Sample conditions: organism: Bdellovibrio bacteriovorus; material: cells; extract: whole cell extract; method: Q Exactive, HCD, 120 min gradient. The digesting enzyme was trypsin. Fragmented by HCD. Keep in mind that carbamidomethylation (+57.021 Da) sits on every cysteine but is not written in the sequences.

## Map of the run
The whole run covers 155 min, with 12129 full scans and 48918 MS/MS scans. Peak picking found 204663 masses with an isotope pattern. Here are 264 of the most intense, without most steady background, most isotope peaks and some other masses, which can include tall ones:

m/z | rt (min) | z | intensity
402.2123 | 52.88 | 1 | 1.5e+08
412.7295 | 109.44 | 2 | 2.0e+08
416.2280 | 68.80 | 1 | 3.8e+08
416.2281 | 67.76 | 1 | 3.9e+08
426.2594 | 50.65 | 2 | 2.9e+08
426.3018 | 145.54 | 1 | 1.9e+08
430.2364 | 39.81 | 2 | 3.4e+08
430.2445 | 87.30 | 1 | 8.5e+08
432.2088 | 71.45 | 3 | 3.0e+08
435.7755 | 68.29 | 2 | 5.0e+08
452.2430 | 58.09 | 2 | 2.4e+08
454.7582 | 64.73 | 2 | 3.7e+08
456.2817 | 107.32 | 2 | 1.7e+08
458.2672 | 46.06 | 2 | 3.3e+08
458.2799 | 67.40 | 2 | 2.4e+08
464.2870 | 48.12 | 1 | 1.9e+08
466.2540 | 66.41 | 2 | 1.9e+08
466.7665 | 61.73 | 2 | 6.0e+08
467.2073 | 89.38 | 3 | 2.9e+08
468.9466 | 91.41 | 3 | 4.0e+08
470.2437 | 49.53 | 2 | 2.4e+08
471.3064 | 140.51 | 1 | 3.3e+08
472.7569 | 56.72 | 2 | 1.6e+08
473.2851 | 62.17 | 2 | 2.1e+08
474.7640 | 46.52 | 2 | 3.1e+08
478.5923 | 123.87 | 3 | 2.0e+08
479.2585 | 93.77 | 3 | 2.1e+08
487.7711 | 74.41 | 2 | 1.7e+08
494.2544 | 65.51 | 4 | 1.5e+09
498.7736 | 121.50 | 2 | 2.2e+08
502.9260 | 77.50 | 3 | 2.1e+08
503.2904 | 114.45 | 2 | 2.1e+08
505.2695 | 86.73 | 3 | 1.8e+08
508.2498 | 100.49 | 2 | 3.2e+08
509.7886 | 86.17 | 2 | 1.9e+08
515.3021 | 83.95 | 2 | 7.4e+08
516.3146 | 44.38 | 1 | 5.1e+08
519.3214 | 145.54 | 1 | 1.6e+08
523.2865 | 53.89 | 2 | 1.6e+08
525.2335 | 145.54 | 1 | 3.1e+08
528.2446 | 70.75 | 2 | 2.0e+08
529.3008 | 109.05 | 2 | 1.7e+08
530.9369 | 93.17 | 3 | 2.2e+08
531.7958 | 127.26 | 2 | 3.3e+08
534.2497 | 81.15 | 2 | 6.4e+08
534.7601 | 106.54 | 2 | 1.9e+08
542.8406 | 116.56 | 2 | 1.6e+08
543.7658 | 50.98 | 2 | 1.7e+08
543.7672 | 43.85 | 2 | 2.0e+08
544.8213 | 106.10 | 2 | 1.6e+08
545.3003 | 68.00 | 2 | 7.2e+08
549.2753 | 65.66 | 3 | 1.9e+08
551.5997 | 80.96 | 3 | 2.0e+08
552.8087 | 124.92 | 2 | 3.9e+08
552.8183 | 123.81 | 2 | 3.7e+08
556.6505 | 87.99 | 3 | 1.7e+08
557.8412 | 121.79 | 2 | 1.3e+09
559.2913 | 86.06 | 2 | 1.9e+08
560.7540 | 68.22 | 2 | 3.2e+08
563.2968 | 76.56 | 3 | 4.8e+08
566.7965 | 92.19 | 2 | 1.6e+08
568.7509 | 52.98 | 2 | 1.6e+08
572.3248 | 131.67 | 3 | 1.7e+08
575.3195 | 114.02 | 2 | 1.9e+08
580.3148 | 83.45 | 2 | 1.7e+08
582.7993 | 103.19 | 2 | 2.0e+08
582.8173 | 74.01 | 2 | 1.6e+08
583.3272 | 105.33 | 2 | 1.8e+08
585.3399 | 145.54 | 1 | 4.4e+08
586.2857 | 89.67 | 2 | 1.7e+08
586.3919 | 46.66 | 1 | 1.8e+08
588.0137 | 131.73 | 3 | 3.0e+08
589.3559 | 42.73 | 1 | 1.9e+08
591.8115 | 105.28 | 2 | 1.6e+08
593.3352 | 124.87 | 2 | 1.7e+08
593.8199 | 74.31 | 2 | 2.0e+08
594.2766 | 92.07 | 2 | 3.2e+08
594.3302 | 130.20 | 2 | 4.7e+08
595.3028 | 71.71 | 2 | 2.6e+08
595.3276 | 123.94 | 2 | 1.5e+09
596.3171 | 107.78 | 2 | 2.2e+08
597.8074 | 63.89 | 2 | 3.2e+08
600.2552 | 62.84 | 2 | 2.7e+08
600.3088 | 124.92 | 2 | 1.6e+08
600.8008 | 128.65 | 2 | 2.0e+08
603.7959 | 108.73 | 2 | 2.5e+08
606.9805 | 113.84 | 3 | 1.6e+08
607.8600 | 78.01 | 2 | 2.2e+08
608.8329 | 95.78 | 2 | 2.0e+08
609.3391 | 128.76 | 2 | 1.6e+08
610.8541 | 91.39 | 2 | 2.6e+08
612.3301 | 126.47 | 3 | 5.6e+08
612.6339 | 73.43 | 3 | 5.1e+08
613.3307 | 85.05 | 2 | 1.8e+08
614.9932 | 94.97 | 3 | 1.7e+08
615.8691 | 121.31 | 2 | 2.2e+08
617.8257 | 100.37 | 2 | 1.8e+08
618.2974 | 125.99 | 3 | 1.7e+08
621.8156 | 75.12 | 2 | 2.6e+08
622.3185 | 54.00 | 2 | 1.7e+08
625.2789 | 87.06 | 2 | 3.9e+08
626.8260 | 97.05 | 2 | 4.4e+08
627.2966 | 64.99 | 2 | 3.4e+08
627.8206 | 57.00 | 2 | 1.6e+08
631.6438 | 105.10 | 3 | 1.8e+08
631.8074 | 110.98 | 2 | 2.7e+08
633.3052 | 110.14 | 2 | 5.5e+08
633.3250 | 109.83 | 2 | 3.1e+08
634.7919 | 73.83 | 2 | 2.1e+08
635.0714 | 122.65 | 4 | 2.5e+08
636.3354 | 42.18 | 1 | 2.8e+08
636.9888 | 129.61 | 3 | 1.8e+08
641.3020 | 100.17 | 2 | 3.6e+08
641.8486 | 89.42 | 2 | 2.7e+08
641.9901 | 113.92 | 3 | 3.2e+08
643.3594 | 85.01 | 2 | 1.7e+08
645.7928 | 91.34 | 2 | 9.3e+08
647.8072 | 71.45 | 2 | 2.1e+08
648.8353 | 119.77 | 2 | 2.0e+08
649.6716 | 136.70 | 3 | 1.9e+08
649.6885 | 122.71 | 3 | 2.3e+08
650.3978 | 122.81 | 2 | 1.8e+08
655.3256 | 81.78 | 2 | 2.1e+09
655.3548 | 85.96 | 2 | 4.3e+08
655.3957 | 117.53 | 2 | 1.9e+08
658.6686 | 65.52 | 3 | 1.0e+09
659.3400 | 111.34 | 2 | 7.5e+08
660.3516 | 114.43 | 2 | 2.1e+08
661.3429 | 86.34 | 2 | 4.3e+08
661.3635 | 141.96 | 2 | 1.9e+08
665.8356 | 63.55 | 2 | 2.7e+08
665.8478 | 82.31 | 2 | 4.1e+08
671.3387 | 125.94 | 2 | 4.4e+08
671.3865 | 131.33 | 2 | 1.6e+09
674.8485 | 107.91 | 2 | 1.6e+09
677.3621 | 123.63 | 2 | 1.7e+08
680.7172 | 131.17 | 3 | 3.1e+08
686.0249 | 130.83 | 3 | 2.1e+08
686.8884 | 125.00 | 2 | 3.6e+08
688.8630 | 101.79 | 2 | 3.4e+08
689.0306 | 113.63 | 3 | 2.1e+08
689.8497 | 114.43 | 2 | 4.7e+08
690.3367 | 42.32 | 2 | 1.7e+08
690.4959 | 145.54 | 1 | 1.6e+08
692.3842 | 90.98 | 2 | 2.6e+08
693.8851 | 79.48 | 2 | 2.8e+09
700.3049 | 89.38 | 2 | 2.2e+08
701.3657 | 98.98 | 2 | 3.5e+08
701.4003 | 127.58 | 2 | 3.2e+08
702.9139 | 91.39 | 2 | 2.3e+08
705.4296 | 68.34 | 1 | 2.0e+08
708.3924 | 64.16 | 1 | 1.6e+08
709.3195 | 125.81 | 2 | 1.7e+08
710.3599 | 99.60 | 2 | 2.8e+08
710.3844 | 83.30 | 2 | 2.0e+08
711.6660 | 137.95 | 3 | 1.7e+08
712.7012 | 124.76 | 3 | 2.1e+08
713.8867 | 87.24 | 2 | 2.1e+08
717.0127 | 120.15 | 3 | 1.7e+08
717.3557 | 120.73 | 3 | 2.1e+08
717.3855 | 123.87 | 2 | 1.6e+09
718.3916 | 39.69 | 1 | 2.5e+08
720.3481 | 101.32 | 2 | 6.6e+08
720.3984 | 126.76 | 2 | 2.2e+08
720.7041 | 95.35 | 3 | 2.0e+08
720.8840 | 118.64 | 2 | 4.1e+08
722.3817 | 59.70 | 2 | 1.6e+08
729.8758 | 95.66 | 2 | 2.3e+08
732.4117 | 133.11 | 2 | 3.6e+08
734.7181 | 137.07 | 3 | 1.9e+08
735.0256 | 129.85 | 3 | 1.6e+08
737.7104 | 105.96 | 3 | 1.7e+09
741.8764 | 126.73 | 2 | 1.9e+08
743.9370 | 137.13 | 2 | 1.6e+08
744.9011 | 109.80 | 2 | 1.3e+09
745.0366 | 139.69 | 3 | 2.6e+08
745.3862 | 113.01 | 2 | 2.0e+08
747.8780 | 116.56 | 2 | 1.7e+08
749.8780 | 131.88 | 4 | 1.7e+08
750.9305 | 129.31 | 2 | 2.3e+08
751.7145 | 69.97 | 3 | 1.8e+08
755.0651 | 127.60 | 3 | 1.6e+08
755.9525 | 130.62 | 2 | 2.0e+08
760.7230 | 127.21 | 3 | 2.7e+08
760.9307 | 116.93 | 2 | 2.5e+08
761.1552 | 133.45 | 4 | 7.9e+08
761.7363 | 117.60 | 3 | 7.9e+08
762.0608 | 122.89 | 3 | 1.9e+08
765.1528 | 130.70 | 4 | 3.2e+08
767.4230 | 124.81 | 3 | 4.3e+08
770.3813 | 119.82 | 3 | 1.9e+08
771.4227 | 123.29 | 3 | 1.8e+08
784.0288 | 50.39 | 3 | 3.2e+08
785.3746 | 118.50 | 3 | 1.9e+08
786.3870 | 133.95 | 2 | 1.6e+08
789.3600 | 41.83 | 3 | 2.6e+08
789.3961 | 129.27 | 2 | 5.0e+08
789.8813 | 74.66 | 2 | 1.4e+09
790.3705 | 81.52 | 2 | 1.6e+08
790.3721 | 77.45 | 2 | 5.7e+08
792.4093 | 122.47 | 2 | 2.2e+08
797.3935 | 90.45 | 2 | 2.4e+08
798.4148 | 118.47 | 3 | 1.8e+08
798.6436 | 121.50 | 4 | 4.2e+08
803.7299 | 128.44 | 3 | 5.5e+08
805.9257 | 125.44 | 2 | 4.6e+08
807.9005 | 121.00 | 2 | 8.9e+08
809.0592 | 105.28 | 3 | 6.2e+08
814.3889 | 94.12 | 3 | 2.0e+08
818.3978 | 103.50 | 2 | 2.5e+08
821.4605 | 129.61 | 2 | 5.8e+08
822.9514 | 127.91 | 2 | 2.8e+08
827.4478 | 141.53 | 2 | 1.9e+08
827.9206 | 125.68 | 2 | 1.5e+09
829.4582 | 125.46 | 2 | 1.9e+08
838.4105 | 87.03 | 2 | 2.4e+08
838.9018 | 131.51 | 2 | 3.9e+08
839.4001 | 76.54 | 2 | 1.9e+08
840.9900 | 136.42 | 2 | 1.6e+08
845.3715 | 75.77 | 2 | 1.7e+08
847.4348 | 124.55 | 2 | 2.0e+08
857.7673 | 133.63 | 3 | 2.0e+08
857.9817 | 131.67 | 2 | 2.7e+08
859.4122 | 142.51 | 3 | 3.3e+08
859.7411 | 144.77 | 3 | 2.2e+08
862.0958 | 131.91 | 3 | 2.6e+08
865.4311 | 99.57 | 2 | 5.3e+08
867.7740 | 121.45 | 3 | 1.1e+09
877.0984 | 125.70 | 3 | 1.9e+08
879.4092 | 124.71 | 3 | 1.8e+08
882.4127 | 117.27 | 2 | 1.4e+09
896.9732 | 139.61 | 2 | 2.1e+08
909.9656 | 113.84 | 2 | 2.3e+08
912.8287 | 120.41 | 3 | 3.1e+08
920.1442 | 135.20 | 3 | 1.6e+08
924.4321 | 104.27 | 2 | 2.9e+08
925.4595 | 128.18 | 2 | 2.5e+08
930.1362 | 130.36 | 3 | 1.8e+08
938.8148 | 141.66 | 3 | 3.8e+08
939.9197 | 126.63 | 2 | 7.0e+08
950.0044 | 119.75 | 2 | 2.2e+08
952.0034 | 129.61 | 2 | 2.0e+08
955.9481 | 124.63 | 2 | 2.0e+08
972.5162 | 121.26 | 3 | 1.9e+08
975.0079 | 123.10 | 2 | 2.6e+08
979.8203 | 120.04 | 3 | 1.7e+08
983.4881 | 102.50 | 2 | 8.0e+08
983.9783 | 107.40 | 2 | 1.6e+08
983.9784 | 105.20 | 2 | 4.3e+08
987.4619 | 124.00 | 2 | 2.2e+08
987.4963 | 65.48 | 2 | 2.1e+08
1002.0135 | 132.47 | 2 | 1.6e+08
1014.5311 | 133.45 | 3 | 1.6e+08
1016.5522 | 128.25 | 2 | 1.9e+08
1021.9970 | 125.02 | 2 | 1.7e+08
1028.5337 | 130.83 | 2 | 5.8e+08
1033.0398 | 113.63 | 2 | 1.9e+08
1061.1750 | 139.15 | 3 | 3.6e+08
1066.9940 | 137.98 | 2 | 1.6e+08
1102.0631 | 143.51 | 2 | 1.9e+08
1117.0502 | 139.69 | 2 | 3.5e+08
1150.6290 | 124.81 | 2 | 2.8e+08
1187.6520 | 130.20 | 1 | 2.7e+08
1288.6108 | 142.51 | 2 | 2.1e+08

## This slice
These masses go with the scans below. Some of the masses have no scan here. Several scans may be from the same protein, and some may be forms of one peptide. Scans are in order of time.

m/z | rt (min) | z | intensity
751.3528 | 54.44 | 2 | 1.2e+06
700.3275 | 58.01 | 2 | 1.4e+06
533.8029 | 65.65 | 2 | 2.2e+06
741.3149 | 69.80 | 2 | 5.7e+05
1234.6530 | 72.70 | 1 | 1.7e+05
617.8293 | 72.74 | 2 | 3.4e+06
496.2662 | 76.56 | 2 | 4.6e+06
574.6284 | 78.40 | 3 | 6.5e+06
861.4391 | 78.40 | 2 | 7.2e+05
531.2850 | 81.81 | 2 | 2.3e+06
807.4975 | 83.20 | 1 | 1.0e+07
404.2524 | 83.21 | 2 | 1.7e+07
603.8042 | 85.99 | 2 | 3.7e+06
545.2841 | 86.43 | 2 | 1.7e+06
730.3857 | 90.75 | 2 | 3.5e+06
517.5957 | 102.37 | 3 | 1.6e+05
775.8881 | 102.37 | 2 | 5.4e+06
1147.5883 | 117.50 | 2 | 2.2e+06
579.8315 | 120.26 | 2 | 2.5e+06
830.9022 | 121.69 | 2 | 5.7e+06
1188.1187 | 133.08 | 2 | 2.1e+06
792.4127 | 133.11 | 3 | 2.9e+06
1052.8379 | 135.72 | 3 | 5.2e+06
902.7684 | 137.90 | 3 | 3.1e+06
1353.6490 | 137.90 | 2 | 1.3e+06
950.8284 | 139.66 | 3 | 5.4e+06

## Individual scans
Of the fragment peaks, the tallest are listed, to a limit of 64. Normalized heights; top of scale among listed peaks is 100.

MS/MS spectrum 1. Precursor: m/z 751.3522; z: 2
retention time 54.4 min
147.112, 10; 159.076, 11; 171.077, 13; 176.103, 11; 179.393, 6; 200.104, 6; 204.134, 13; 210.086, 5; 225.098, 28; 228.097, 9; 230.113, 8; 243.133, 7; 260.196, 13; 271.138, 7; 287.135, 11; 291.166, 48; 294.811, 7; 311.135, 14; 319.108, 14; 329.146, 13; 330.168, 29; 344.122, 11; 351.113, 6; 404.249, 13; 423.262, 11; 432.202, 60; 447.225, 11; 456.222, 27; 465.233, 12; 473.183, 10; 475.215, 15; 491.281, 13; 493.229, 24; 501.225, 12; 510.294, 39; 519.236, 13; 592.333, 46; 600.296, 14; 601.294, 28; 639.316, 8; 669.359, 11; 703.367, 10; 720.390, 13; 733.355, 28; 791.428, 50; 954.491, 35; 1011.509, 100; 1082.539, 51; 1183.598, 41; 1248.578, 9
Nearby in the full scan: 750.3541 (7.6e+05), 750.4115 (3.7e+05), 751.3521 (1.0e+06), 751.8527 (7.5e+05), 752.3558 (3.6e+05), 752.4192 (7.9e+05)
Best match: TGCTAGYAQTSISGK 99%
Annotated peaks:
1011.509: y10
1082.539: y11
791.428: y8
291.166: y3
592.333: y6
1183.598: y12
954.491: y9
319.108: b3
491.281: y5
204.134: y2
404.249: y4
720.390: y7
159.076: b2
473.183: b5-H2O
703.367: y7-NH3
147.112: y1
230.113: int. QT
200.104: int. AQ

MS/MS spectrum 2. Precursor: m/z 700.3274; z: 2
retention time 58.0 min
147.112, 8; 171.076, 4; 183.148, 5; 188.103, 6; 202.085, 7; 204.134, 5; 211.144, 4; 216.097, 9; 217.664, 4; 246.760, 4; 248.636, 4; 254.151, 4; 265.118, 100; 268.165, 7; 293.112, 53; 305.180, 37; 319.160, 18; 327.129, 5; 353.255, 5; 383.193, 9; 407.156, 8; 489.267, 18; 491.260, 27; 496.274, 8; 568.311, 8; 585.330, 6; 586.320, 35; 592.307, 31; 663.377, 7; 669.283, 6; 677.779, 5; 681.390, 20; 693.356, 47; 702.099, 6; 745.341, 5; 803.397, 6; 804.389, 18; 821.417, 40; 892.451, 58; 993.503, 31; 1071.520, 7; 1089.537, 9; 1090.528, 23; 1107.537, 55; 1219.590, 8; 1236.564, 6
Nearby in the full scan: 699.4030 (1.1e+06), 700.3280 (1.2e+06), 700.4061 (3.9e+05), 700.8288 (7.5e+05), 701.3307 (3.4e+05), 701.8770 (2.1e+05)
Best match: YENTAQTTWGTK 99%
Annotated peaks:
265.118: a2
892.451: y8
1107.537: y10
293.112: b2
693.356: y6
821.417: y7
305.180: y3
993.503: y9
592.307: y5
491.260: y4
1090.528: y10-NH3
804.389: y7-NH3
216.097: int. NT
1089.537: y10-H2O
147.112: y1
407.156: b3
803.397: y7-H2O
188.103: int. NT-CO

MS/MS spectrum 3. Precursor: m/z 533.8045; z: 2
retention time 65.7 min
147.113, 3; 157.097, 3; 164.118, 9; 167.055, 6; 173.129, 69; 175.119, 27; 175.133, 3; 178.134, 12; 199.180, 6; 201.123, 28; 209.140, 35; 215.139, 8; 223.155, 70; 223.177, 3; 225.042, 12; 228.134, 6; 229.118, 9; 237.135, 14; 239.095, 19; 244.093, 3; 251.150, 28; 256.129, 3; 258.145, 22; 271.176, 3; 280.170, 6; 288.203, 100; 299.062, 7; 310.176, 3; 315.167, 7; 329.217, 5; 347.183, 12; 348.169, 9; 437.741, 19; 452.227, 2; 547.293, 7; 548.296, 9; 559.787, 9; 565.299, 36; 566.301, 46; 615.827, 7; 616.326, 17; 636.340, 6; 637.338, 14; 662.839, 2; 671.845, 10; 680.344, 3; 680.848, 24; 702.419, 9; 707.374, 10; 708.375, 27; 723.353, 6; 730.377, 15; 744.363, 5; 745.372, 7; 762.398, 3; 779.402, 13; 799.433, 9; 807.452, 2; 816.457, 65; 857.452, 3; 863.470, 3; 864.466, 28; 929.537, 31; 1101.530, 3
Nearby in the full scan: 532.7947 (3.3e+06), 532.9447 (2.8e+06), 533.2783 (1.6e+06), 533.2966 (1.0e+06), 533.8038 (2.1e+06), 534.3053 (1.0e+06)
Best match: HINSLVDIR 99%
Annotated peaks:
288.203: y2
223.155: a2
173.129: int. SL-CO
816.457: y7
565.299: b5
929.537: y8
201.123: int. SL
251.150: b2
175.119: y1
437.741: b8-H2O++
779.402: b7
347.183: b3-H2O
799.433: y7-NH3
229.118: int. DI
348.169: b3-NH3
702.419: y6
315.167: int. INS
547.293: b5-H2O
228.134: int. IN
271.176: y2-NH3
452.227: b4

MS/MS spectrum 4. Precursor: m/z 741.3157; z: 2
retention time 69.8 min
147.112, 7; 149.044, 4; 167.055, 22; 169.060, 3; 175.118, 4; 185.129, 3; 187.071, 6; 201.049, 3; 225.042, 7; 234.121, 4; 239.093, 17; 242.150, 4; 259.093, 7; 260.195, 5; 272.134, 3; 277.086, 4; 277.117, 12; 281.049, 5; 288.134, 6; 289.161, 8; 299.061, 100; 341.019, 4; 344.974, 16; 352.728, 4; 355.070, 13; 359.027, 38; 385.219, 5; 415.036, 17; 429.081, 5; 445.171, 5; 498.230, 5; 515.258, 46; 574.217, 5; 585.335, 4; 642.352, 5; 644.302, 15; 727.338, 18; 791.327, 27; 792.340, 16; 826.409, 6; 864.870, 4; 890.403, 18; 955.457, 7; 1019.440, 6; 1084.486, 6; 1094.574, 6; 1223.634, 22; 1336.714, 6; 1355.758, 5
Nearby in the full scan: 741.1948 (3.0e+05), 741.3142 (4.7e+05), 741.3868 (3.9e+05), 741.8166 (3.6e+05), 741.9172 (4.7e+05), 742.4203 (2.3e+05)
Best match: EGFEEVM(ox)EPENR 99%
Annotated peaks:
515.258: y4
791.327: y6
727.338: y6-CH4SO
890.403: y7
644.302: y5
289.161: y2
826.409: y7-CH4SO
1084.486: y9-CH4SO
1019.440: y8
187.071: b2
445.171: b4-H2O
574.217: b5-H2O
498.230: y4-NH3
175.118: y1
272.134: y2-NH3
169.060: b2-H2O
Apparently also in the isolation window: RIDTVGPQVGAELK/2 at m/z 741.92, with y1 147.112, y2 260.195, b3 385.219, b5 585.335, b6 642.352, b12 1223.634, b13 1336.714

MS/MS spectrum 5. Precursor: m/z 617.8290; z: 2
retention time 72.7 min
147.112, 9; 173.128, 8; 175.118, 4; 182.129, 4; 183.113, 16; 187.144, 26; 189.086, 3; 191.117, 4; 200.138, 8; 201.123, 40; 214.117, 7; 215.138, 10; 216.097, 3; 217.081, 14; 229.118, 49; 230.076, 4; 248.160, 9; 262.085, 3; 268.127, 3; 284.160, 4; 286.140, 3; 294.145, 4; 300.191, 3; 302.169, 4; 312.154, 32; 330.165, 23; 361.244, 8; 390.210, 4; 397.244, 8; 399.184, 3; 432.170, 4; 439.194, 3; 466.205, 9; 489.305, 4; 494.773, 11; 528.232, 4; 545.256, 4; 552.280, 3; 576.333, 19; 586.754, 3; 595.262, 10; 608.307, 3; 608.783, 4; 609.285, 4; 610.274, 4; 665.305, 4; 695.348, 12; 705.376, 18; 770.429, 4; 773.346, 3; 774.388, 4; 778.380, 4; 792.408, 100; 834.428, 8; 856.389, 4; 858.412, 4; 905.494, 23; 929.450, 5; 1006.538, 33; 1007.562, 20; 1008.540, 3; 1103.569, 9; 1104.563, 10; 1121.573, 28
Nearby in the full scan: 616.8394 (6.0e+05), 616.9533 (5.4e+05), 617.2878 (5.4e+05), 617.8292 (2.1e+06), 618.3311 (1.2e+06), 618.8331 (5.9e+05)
Best match: IDTLSESQLTK 99%
Annotated peaks:
792.408: y7
229.118: b2
201.123: a2
1006.538: y9
312.154: b3-H2O
1121.573: y10
187.144: int. TL-CO
330.165: b3
905.494: y8
576.333: y5
705.376: y6
217.081: int. DT
494.773: y9-H2O++
215.138: int. TL
248.160: y2
147.112: y1
361.244: y3
489.305: y4
432.170: int. SESQ
302.169: a3
189.086: int. DT-CO
552.280: y10-H2O++
216.097: int. SQ

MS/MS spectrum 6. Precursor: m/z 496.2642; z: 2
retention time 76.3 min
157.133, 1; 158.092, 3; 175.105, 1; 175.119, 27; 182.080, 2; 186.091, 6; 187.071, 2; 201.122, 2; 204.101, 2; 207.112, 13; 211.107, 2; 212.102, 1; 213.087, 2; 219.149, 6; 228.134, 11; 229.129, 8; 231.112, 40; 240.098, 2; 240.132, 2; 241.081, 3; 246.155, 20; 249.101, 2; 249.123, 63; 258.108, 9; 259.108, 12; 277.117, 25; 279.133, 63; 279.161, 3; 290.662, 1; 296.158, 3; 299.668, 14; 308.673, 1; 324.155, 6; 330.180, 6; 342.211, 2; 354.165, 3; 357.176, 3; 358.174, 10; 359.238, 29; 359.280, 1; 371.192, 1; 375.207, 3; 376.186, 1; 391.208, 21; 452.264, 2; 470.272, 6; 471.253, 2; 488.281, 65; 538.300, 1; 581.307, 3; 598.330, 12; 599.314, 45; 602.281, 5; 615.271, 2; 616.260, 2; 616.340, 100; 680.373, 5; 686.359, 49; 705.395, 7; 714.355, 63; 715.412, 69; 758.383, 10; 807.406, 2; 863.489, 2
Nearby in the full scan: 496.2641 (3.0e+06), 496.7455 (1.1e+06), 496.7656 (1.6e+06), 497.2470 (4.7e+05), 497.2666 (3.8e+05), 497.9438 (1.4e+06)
Best match: EFVQELAR 99%
Annotated peaks:
616.340: y5
715.412: y6
488.281: y4
249.123: a2
599.314: y5-NH3
359.238: y3
175.119: y1
277.117: b2
246.155: y2
299.668: y5-H2O++
598.330: y5-H2O
259.108: b2-H2O
228.134: int. VQ
358.174: b3-H2O
258.108: int. QE
229.129: y2-NH3
470.272: y4-H2O
357.176: int. VQE
158.092: y1-NH3
240.098: int. QE-H2O
615.271: b5-H2O
342.211: y3-NH3
471.253: y4-NH3
616.260: b5-NH3
308.673: y5++
371.192: int. QEL
376.186: b3

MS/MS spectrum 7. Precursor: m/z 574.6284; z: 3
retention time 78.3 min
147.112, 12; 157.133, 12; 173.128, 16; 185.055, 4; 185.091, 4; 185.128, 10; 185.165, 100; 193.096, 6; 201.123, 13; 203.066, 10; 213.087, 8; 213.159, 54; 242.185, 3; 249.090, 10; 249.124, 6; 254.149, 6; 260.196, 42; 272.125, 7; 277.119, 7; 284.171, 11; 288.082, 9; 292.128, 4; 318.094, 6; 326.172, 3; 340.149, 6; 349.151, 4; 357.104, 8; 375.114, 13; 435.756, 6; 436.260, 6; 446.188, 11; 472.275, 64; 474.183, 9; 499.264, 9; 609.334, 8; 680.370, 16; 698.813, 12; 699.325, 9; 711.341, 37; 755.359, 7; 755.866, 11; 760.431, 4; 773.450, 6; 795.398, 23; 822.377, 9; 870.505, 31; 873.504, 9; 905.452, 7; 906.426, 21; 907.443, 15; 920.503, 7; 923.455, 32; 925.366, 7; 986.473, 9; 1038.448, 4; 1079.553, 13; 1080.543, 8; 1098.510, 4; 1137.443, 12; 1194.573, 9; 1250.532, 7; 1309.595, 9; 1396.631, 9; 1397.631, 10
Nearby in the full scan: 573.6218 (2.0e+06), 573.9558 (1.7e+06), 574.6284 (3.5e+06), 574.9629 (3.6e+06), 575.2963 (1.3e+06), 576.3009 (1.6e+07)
Best match: IVISDDGVQDAHPDLK 99%
Annotated peaks:
185.165: a2
472.275: y4
213.159: b2
260.196: y2
923.455: y8
795.398: y7
906.426: y8-NH3
680.370: y6
173.128: int. IS-CO
1079.553: y10
201.123: int. IS
375.114: int. SDDG
698.813: y13++
147.112: y1
755.866: y14++ 13C
203.066: int. SD
1397.631: y13 13C
288.082: int. DDG
1194.573: y11
1309.595: y12
1396.631: y13
609.334: y5
213.087: int. PD
755.359: y14++
905.452: y8-H2O
272.125: int. DGV
318.094: int. SDD
185.055: int. SD-H2O
185.091: int. PD-CO
242.185: y2-H2O
326.172: int. PDL

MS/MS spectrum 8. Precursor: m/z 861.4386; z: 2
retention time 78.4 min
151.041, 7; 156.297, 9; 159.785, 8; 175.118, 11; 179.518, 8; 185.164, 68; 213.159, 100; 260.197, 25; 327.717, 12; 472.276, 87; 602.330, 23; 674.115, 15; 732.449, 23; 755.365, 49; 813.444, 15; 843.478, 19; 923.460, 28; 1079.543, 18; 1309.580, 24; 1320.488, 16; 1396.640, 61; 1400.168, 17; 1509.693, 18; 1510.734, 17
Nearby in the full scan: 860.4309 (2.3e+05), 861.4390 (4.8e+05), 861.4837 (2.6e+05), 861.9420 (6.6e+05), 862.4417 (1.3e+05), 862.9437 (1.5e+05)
Same neutral mass as scan 7, at another charge and at about the same time. Recurring here: that scan's b2, y2, y4, y8, y10, y12, y13 and y14++.
Best match: IVISDDGVQDAHPDLK 90%
Annotated peaks:
213.159: b2
472.276: y4
185.164: a2
1396.640: y13
755.365: y14++
923.460: y8
260.197: y2
1309.580: y12
1079.543: y10
1509.693: y14

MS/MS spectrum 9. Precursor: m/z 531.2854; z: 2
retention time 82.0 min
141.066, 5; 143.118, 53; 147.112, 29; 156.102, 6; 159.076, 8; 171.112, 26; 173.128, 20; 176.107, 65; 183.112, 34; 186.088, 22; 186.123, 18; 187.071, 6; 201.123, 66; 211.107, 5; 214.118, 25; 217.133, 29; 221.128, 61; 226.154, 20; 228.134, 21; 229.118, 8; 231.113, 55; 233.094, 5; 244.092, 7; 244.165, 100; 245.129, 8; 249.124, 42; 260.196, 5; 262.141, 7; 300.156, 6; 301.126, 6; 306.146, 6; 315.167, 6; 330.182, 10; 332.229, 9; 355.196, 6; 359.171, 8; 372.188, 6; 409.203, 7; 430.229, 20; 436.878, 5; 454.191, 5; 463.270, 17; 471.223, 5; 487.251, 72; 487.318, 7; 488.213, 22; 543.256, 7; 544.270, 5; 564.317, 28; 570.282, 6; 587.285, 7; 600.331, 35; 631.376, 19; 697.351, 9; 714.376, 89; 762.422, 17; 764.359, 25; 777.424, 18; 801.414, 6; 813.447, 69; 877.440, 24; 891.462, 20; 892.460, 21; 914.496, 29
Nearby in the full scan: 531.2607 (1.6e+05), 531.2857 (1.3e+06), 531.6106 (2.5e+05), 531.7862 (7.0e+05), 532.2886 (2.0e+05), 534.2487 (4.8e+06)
Best match: FTVNLGGEPK 99%
Annotated peaks:
244.165: y2
714.376: y7
487.251: y5
813.447: y8
201.123: int. TV
221.128: a2
231.113: b2-H2O
143.118: int. LG-CO
249.124: b2
600.331: y6
183.112: int. TV-H2O
147.112: y1
914.496: y9
171.112: int. LG
214.118: int. VN
228.134: int. NL
173.128: int. TV-CO
430.229: y4
226.154: y2-H2O
186.123: int. VN-CO
330.182: b3-H2O
697.351: y7-NH3
159.076: int. GE-CO
244.092: int. GGE
315.167: int. TVN
355.196: y3-H2O
187.071: int. GE

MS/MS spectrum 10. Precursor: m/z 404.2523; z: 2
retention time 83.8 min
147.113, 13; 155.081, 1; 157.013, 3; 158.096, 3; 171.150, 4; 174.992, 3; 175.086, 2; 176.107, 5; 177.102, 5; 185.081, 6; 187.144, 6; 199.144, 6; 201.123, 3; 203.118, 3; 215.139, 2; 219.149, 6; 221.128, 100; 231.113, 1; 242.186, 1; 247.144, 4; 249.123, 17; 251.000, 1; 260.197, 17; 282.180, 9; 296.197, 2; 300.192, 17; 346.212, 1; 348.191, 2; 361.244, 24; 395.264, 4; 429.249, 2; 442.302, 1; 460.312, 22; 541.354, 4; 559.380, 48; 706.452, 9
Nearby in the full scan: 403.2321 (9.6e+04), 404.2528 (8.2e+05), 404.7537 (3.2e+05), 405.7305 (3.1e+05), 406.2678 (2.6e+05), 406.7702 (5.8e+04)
Best match: TFVVTLK 99%
Annotated peaks:
221.128: a2
559.380: y5
361.244: y3
460.312: y4
300.192: int. VVT
260.197: y2
249.123: b2
147.113: y1
282.180: int. VVT-H2O
706.452: y6
199.144: int. VV
219.149: int. FV-CO
187.144: int. TL-CO
171.150: int. VV-CO
247.144: int. FV
201.123: int. VT
215.139: int. TL
429.249: b4-H2O
348.191: b3
442.302: y4-H2O
242.186: y2-H2O
231.113: b2-H2O
346.212: int. FVV

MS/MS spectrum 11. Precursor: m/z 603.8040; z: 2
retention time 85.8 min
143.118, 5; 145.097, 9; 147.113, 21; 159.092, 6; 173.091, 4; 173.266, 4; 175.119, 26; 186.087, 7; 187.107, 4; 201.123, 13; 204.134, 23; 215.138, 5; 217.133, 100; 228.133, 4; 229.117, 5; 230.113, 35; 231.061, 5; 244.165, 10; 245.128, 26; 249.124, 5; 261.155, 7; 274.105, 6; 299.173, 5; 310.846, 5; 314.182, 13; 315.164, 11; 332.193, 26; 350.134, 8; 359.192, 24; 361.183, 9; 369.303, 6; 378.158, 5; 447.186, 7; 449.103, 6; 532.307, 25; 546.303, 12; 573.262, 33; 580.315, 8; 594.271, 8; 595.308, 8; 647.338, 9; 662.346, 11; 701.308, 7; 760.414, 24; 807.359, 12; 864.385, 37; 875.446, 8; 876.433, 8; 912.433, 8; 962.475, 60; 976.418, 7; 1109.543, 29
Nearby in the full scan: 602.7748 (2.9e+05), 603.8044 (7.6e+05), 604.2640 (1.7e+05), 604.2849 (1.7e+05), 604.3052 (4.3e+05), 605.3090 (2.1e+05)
Best match: PFSDLDSIQGK 99%
Annotated peaks:
217.133: a2
962.475: y9
1109.543: y10
332.193: y3
245.128: b2
532.307: y5
760.414: y7
204.134: y2
147.113: y1
201.123: int. SI
314.182: y3-H2O
315.164: y3-NH3
647.338: y6
875.446: y8
350.134: int. FSD
186.087: int. QG
447.186: b4
229.117: int. DL
299.173: int. IQG
187.107: y2-NH3

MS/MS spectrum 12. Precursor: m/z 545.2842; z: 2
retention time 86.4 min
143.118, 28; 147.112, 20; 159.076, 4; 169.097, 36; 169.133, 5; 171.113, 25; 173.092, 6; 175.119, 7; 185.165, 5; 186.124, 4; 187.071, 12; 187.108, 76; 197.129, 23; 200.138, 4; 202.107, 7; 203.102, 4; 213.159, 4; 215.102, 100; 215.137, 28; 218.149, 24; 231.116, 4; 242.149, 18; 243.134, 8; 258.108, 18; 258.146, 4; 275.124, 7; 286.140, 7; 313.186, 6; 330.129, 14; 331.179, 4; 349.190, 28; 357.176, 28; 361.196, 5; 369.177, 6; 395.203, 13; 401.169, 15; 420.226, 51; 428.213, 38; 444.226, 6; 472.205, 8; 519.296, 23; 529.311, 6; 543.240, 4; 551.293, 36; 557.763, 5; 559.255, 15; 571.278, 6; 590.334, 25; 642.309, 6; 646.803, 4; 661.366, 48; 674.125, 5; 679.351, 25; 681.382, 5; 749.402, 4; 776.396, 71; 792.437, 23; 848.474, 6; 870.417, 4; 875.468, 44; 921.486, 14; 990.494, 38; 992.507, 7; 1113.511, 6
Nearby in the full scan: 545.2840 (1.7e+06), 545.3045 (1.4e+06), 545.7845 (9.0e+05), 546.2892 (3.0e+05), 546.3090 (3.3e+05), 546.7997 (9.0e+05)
Best match: VDVDAAVAMAK 99%
Annotated peaks:
215.102: b2
187.108: a2
776.396: y8
420.226: y4
661.366: y7
875.468: y9
990.494: y10
357.176: int. VDAA
349.190: y3
143.118: int. AV-CO
590.334: y6
171.113: int. AV
218.149: y2
519.296: y5
147.112: y1
258.108: int. DAA
242.149: int. AAV
401.169: int. DVDA
330.129: int. DVD
187.071: int. DA
286.140: int. VDA
313.186: int. AAVA
571.278: b6
200.138: y2-H2O
331.179: y3-H2O
159.076: int. DA-CO

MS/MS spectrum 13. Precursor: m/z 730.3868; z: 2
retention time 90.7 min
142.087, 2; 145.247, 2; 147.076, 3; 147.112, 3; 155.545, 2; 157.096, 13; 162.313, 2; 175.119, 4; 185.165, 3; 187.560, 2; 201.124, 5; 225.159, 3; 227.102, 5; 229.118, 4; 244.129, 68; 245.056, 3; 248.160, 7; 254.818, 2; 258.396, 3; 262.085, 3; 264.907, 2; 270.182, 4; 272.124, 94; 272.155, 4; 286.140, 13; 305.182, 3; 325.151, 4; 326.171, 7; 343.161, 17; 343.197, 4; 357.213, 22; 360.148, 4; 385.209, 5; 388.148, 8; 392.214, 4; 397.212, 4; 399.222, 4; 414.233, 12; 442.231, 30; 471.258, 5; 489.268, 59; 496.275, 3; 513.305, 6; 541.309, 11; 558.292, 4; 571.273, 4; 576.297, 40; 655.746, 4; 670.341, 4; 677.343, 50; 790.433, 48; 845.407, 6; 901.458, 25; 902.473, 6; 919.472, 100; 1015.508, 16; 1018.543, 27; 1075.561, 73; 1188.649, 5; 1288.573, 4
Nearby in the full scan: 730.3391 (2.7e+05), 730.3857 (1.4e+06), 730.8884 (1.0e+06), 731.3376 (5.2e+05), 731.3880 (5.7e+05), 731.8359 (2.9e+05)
Best match: VGDLGVELTSPSGTK 99%
Annotated peaks:
919.472: y9
272.124: b3
1075.561: y11
244.129: a3
489.268: y5
677.343: y7
790.433: y8
576.297: y6
442.231: b5
1018.543: y10
901.458: y9-H2O
357.213: a4
343.161: int. GDLG
157.096: b2
286.140: int. GDL
414.233: a5
248.160: y2
1188.649: y12
471.258: y5-H2O
201.124: int. DL-CO
385.209: b4
399.222: int. LGVE
558.292: y6-H2O
670.341: b7
392.214: y4
270.182: int. LGV
229.118: int. DL
147.112: y1
305.182: y3

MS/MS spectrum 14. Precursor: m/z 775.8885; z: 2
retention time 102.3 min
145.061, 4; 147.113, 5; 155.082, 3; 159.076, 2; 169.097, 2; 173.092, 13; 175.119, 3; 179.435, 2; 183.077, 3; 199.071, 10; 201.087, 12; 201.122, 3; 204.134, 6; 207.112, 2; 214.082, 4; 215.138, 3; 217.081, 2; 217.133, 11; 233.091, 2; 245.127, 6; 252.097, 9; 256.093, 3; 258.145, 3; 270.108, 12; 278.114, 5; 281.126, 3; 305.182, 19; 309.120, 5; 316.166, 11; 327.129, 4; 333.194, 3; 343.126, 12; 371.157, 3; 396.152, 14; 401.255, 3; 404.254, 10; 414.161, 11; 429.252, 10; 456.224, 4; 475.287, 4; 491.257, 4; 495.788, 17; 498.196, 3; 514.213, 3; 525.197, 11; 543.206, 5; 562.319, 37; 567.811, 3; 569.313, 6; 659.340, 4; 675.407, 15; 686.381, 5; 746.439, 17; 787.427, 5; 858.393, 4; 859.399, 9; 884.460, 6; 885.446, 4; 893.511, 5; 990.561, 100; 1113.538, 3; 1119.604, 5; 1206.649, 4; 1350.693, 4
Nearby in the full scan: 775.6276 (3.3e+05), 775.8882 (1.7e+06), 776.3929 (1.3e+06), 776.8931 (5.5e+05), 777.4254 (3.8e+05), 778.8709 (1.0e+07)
Best match: EASGSEPFAISAVTGK 99%
Annotated peaks:
990.561: y10
562.319: y6
305.182: y3
495.788: y10++
746.439: y8
675.407: y7
173.092: a2
201.087: b2
270.108: b3-H2O
414.161: b5-H2O
316.166: int. PFA
217.133: int. PF-CO
199.071: int. SE-H2O
404.254: y4
429.252: int. PFAI
245.127: int. PF
204.134: y2
1119.604: y11
543.206: b6-H2O
893.511: y9
147.113: y1
1350.693: y14
327.129: b4-H2O
145.061: int. SG
475.287: y5
183.077: b2-H2O
258.145: int. SAV
201.122: int. IS
371.157: int. GSEP
217.081: int. SE
159.076: int. AS

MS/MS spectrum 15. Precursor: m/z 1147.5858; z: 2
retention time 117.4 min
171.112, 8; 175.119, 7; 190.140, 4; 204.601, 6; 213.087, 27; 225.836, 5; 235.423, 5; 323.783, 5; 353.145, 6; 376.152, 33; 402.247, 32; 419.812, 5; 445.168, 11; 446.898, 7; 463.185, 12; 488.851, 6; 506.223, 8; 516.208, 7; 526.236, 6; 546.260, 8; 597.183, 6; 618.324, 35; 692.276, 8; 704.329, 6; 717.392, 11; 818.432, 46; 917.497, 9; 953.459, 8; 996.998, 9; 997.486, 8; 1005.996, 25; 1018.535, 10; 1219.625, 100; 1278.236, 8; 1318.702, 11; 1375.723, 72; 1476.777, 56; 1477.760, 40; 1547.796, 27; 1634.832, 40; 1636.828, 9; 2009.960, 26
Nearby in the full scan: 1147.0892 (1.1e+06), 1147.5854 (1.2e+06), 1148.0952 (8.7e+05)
Best match: VAIPDYSATGVSNTVTVTDNLR isolated at M+1 99%
Annotated peaks:
1219.625: y11
1375.723: y13
1476.777: y14
818.432: y7
1634.832: y16
618.324: y5
376.152: int. PDY
402.247: y3
213.087: int. PD
1547.796: y15
2009.960: y19
463.185: int. PDYS
717.392: y6
1318.702: y12
1018.535: y9
996.998: y19-NH3++
917.497: y8
171.112: b2
175.119: y1

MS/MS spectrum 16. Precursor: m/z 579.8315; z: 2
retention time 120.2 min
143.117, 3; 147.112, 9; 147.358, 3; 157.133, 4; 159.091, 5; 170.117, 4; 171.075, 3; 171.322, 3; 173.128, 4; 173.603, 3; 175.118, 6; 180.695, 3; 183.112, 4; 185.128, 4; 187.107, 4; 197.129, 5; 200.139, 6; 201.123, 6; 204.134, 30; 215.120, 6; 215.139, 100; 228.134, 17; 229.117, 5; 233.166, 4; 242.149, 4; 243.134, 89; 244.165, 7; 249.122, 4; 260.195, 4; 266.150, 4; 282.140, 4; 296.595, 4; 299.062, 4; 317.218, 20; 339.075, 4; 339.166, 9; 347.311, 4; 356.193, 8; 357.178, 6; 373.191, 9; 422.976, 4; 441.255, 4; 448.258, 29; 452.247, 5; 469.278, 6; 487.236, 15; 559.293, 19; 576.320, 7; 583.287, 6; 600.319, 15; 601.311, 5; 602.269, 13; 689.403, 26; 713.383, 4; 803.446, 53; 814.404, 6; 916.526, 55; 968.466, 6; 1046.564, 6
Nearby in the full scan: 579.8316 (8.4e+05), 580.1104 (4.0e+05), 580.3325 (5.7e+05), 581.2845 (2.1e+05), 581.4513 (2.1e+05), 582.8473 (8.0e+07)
Best match: LEINLQMLGK 99%
Annotated peaks:
215.139: a2
243.134: b2
916.526: y8
803.446: y7
204.134: y2
448.258: y4
689.403: y6
317.218: y3
559.293: y5-NH3
228.134: int. IN
487.236: int. NLQM
147.112: y1
373.191: int. LQM
339.166: int. EIN-H2O
356.193: int. NLQ
576.320: y5
469.278: int. INLQ
200.139: int. IN-CO
357.178: int. EIN
452.247: b4-H2O
242.149: int. LQ
187.107: y2-NH3

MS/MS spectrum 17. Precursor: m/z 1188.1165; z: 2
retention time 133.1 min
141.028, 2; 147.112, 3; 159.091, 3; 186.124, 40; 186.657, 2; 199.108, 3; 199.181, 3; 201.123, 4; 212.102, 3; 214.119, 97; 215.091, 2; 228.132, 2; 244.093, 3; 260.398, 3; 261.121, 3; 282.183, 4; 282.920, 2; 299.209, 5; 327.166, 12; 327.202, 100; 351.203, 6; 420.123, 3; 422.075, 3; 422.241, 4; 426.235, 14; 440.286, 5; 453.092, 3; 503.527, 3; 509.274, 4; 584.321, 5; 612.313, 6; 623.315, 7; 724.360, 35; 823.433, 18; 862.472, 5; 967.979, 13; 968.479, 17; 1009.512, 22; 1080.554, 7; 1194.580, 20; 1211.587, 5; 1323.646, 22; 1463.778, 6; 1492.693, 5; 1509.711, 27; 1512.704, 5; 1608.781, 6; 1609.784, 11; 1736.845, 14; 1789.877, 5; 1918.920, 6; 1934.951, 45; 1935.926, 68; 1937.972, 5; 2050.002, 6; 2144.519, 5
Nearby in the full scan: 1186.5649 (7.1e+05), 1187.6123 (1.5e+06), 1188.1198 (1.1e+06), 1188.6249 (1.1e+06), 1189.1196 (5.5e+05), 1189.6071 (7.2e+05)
Best match: NVILPTGAVWENAWVTNSAGFK isolated at M+1 99%
Annotated peaks:
327.202: b3
214.119: b2
1934.951: y18
186.124: a2
724.360: y7
1509.711: y13
1323.646: y12
1009.512: y9
1194.580: y11
823.433: y8
968.479: y18++ 13C
426.235: int. PTGAV
1736.845: y16
967.979: y18++
327.166: int. PTGA
1609.784: y14 13C
623.315: y6
1080.554: y10
351.203: y3
612.313: int. PTGAVW
1608.781: y14
1492.693: y13-NH3
299.209: a3
440.286: b4
509.274: y5
201.123: int. VT
422.241: y4
199.108: int. PT
159.091: immonium W
147.112: y1
244.093: int. EN

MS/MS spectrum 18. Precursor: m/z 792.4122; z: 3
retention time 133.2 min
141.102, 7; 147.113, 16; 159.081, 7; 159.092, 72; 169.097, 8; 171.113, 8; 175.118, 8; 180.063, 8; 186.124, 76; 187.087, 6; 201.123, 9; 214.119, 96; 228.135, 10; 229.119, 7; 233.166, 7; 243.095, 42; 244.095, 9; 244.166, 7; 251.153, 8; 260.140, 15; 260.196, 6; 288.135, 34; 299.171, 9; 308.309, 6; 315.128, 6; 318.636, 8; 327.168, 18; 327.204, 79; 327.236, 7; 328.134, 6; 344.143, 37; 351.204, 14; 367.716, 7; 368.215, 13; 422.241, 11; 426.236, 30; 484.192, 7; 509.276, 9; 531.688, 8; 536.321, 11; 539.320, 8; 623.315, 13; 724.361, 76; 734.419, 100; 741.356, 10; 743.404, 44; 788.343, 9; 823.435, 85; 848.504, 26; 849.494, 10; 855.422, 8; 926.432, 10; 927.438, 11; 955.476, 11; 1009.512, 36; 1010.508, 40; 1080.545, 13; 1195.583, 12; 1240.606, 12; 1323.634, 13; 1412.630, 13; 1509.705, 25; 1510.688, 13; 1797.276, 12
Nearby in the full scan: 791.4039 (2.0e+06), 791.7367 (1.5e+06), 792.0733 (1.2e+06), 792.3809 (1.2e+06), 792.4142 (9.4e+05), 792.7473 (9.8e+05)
Best match: NVILPTGAVWENAWVTNSAGFK isolated at M+1 99%
Annotated peaks:
214.119: b2
823.435: y8
327.204: b3
724.361: y7
186.124: a2
159.092: immonium W
1010.508: y9 13C
1009.512: y9
426.236: int. PTGAV
1509.705: y13
327.168: int. PTGA
147.113: y1
351.204: y3
623.315: y6
1080.545: y10
1323.634: y12
422.241: y4
228.135: int. GAV
509.276: y5
244.095: int. EN
201.123: int. VT
171.113: int. AV
315.128: int. ENA

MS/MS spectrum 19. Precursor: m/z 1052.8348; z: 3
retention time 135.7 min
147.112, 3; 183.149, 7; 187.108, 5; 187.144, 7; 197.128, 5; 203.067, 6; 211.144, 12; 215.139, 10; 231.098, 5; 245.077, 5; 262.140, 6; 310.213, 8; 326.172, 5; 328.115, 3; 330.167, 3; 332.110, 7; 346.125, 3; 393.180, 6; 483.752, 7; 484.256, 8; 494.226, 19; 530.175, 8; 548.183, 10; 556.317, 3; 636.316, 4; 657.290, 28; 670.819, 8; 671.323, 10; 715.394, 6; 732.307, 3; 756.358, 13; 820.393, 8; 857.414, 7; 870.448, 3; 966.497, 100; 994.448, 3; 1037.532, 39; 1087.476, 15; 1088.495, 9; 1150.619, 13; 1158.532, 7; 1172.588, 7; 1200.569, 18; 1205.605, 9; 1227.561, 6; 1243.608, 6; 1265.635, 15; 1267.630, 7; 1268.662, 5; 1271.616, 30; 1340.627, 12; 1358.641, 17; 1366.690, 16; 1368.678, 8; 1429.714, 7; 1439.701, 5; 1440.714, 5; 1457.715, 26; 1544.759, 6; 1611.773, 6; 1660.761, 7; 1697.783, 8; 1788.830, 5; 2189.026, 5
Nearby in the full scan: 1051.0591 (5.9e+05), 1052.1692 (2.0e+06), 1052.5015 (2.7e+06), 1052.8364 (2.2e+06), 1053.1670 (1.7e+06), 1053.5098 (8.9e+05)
Best match: ITEEDVDRELASVSDETDLAPLVYTMDK isolated at M+2 99%
Annotated peaks:
966.497: y8
1037.532: y9
1271.616: b11
657.290: y5
1457.715: b13
494.226: y4
1200.569: b10
1358.641: b12
1366.690: y12
1265.635: y11
1087.476: b9
1150.619: y10
756.358: y6
211.144: int. PL
1340.627: b12-H2O
215.139: b2
671.323: b12-H2O++ 13C
484.256: y8++ 13C
670.819: b12-H2O++
310.213: int. PLV
1697.783: y15
1429.714: a13
332.110: int. SDE
183.149: int. PL-CO
187.144: a2
483.752: y8++
393.180: y3
262.140: y2
203.067: int. SD
1243.608: a11
1544.759: b14
1440.714: b13-H2O 13C
1788.830: b16
187.108: int. SV
326.172: b3-H2O
197.128: b2-H2O
245.077: int. ED
1439.701: b13-H2O
2189.026: b20
231.098: int. TE
636.316: b11++
346.125: int. DET
328.115: int. DET-H2O
147.112: y1
330.167: int. TDL

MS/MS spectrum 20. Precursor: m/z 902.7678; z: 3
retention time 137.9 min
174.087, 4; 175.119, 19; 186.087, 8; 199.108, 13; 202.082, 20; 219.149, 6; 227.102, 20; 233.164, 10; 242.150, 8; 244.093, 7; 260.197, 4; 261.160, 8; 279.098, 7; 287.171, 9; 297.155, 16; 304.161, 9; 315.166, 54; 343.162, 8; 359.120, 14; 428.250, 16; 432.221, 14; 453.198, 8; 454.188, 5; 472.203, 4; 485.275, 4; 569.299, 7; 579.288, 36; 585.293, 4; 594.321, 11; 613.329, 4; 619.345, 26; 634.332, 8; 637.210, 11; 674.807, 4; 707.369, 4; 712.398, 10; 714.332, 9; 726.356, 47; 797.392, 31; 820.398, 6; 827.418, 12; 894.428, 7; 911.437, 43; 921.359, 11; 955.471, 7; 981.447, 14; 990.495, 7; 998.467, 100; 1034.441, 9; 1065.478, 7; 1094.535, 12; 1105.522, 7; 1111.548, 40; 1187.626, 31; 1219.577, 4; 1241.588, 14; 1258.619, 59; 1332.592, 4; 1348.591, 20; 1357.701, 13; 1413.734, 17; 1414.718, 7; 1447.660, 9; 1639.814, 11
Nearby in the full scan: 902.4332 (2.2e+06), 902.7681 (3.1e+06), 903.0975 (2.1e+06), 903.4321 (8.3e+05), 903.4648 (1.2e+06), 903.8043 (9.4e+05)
Best match: NSLLGQVDYDNEVFLSNAFFQER isolated at M+1 99%
Annotated peaks:
998.467: y8
1258.619: y10
315.166: b3
726.356: y5
911.437: y7
1111.548: y9
579.288: y4
797.392: y6
202.082: b2
1348.591: b12
175.119: y1
428.250: b4
297.155: b3-H2O
1241.588: y10-NH3
359.120: int. DNE
432.221: y3
981.447: y8-NH3
827.418: b8
1094.535: y9-NH3
233.164: int. FL-CO
712.398: b7
304.161: y2
287.171: a3
1447.660: b13
261.160: int. FL
186.087: int. GQ
343.162: int. QVD
244.093: int. NE
990.495: b9
1105.522: b10
279.098: int. DY
613.329: b6
485.275: b5
174.087: a2

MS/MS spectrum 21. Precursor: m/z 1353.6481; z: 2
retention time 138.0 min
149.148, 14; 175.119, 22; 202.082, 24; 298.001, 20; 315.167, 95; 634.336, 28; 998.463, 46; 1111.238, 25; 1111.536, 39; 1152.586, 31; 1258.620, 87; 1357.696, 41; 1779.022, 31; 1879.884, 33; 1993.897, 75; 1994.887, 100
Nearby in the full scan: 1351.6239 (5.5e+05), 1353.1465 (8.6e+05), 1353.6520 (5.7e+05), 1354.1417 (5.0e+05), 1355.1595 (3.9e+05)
Best match: NSLLGQVDYDNEVFLSNAFFQER isolated at M+1 90%
Annotated peaks:
1994.887: y16 13C
315.167: b3
1258.620: y10
1993.897: y16
998.463: y8
1357.696: y11
1111.536: y9
202.082: b2
175.119: y1

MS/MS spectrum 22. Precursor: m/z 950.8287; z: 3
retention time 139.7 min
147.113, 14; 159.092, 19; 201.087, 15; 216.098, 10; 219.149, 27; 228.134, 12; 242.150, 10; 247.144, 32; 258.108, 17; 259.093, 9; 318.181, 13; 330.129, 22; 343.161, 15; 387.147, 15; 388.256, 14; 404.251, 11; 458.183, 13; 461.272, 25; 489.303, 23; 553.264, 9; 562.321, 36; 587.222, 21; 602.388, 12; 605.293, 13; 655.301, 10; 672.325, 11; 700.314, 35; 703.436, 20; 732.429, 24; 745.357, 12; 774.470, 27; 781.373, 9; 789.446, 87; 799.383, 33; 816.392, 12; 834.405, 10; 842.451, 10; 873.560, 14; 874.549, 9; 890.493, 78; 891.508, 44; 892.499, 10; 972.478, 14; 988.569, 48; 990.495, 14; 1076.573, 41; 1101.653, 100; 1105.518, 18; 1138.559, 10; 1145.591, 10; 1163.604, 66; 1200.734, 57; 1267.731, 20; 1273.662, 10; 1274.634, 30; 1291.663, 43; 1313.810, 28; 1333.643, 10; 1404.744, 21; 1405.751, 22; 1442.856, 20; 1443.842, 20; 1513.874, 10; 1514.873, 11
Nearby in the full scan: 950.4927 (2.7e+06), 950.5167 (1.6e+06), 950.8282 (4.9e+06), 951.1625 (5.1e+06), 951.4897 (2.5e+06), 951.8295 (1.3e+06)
Best match: VFATDAGTAGVDLNLLQSWTGGLTGSGIK isolated at M+1 95%
Annotated peaks:
789.446: y9
890.493: y10
1163.604: y12
1291.663: y13
1076.573: y11
562.321: y6
247.144: b2
1274.634: y13-NH3
219.149: a2
461.272: y5
732.429: y8
1405.751: y14 13C
1404.744: y14
159.092: immonium W
1105.518: b12
343.161: int. DLN
990.495: b11
147.113: y1
972.478: b11-H2O
605.293: b6
318.181: b3
228.134: int. LN
816.392: b9-H2O
745.357: b8-H2O
404.251: y4
1145.591: y12-H2O
1273.662: y13-H2O
216.098: int. QS
834.405: b9
242.150: int. LQ

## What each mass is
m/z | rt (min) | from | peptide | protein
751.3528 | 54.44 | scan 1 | TGCTAGYAQTSISGK | Putative extracellular serine protease (Q6MQT4)
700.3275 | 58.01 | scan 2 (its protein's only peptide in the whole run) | YENTAQTTWGTK | Glycosyltransferase RgtA/B/C/D-like domain-containing protein (Q6MJC2) (rests on one peptide)
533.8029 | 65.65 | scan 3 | HINSLVDIR | obg
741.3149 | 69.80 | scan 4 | EGFEEVM(ox)EPENR | fliL
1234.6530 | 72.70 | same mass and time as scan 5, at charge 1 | IDTLSESQLTK | obg
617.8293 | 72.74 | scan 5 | IDTLSESQLTK | obg
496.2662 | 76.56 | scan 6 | EFVQELAR | obg
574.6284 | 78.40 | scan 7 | IVISDDGVQDAHPDLK | Putative extracellular serine protease (Q6MQT4)
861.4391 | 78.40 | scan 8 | IVISDDGVQDAHPDLK | Putative extracellular serine protease (Q6MQT4)
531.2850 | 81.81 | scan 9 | FTVNLGGEPK | fliL
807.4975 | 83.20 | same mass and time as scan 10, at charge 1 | TFVVTLK | rpmD
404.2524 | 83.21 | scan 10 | TFVVTLK | rpmD
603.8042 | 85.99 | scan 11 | PFSDLDSIQGK | fliL
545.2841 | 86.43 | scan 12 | VDVDAAVAMAK | Putative extracellular serine protease (Q6MQT4)
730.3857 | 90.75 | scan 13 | VGDLGVELTSPSGTK | Putative extracellular serine protease (Q6MQT4)
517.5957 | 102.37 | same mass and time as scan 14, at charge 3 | EASGSEPFAISAVTGK | obg
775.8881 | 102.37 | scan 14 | EASGSEPFAISAVTGK | obg
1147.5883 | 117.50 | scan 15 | VAIPDYSATGVSNTVTVTDNLR isolated at M+1 | Putative extracellular serine protease (Q6MQT4)
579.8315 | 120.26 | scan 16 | LEINLQMLGK | fliL
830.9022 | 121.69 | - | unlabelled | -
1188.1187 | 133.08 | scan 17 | NVILPTGAVWENAWVTNSAGFK isolated at M+1 | Putative extracellular serine protease (Q6MQT4)
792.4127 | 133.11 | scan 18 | NVILPTGAVWENAWVTNSAGFK isolated at M+1 | Putative extracellular serine protease (Q6MQT4)
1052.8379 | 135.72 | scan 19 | ITEEDVDRELASVSDETDLAPLVYTMDK isolated at M+2 | fliL
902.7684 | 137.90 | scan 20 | NSLLGQVDYDNEVFLSNAFFQER isolated at M+1 | Putative extracellular serine protease (Q6MQT4)
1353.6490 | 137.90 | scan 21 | NSLLGQVDYDNEVFLSNAFFQER isolated at M+1 | Putative extracellular serine protease (Q6MQT4)
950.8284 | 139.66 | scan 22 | VFATDAGTAGVDLNLLQSWTGGLTGSGIK isolated at M+1 | Putative extracellular serine protease (Q6MQT4)

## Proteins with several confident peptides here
- Scans 1, 7, 8, 12, 13, 15, 17, 18, 20, 21 and 22: 8 peptides of Putative extracellular serine protease (Bd0376, Q6MQT4). These scans cover residues 53-97, 296-310, 391-412, 422-432, 454-475, 490-504 and 512-534 of its 565 residues.
- Scans 3, 5, 6 and 14: 4 peptides of GTPase Obg (obg, Q6MGS5). These scans cover residues 52-60, 292-302, 309-324 and 328-335 of its 343 residues.
- Scans 4, 9, 11, 16 and 19: 5 peptides of Flagellar protein FliL (fliL, Q6MNZ6). These scans cover residues 49-86, 91-112 and 127-137 of its 168 residues.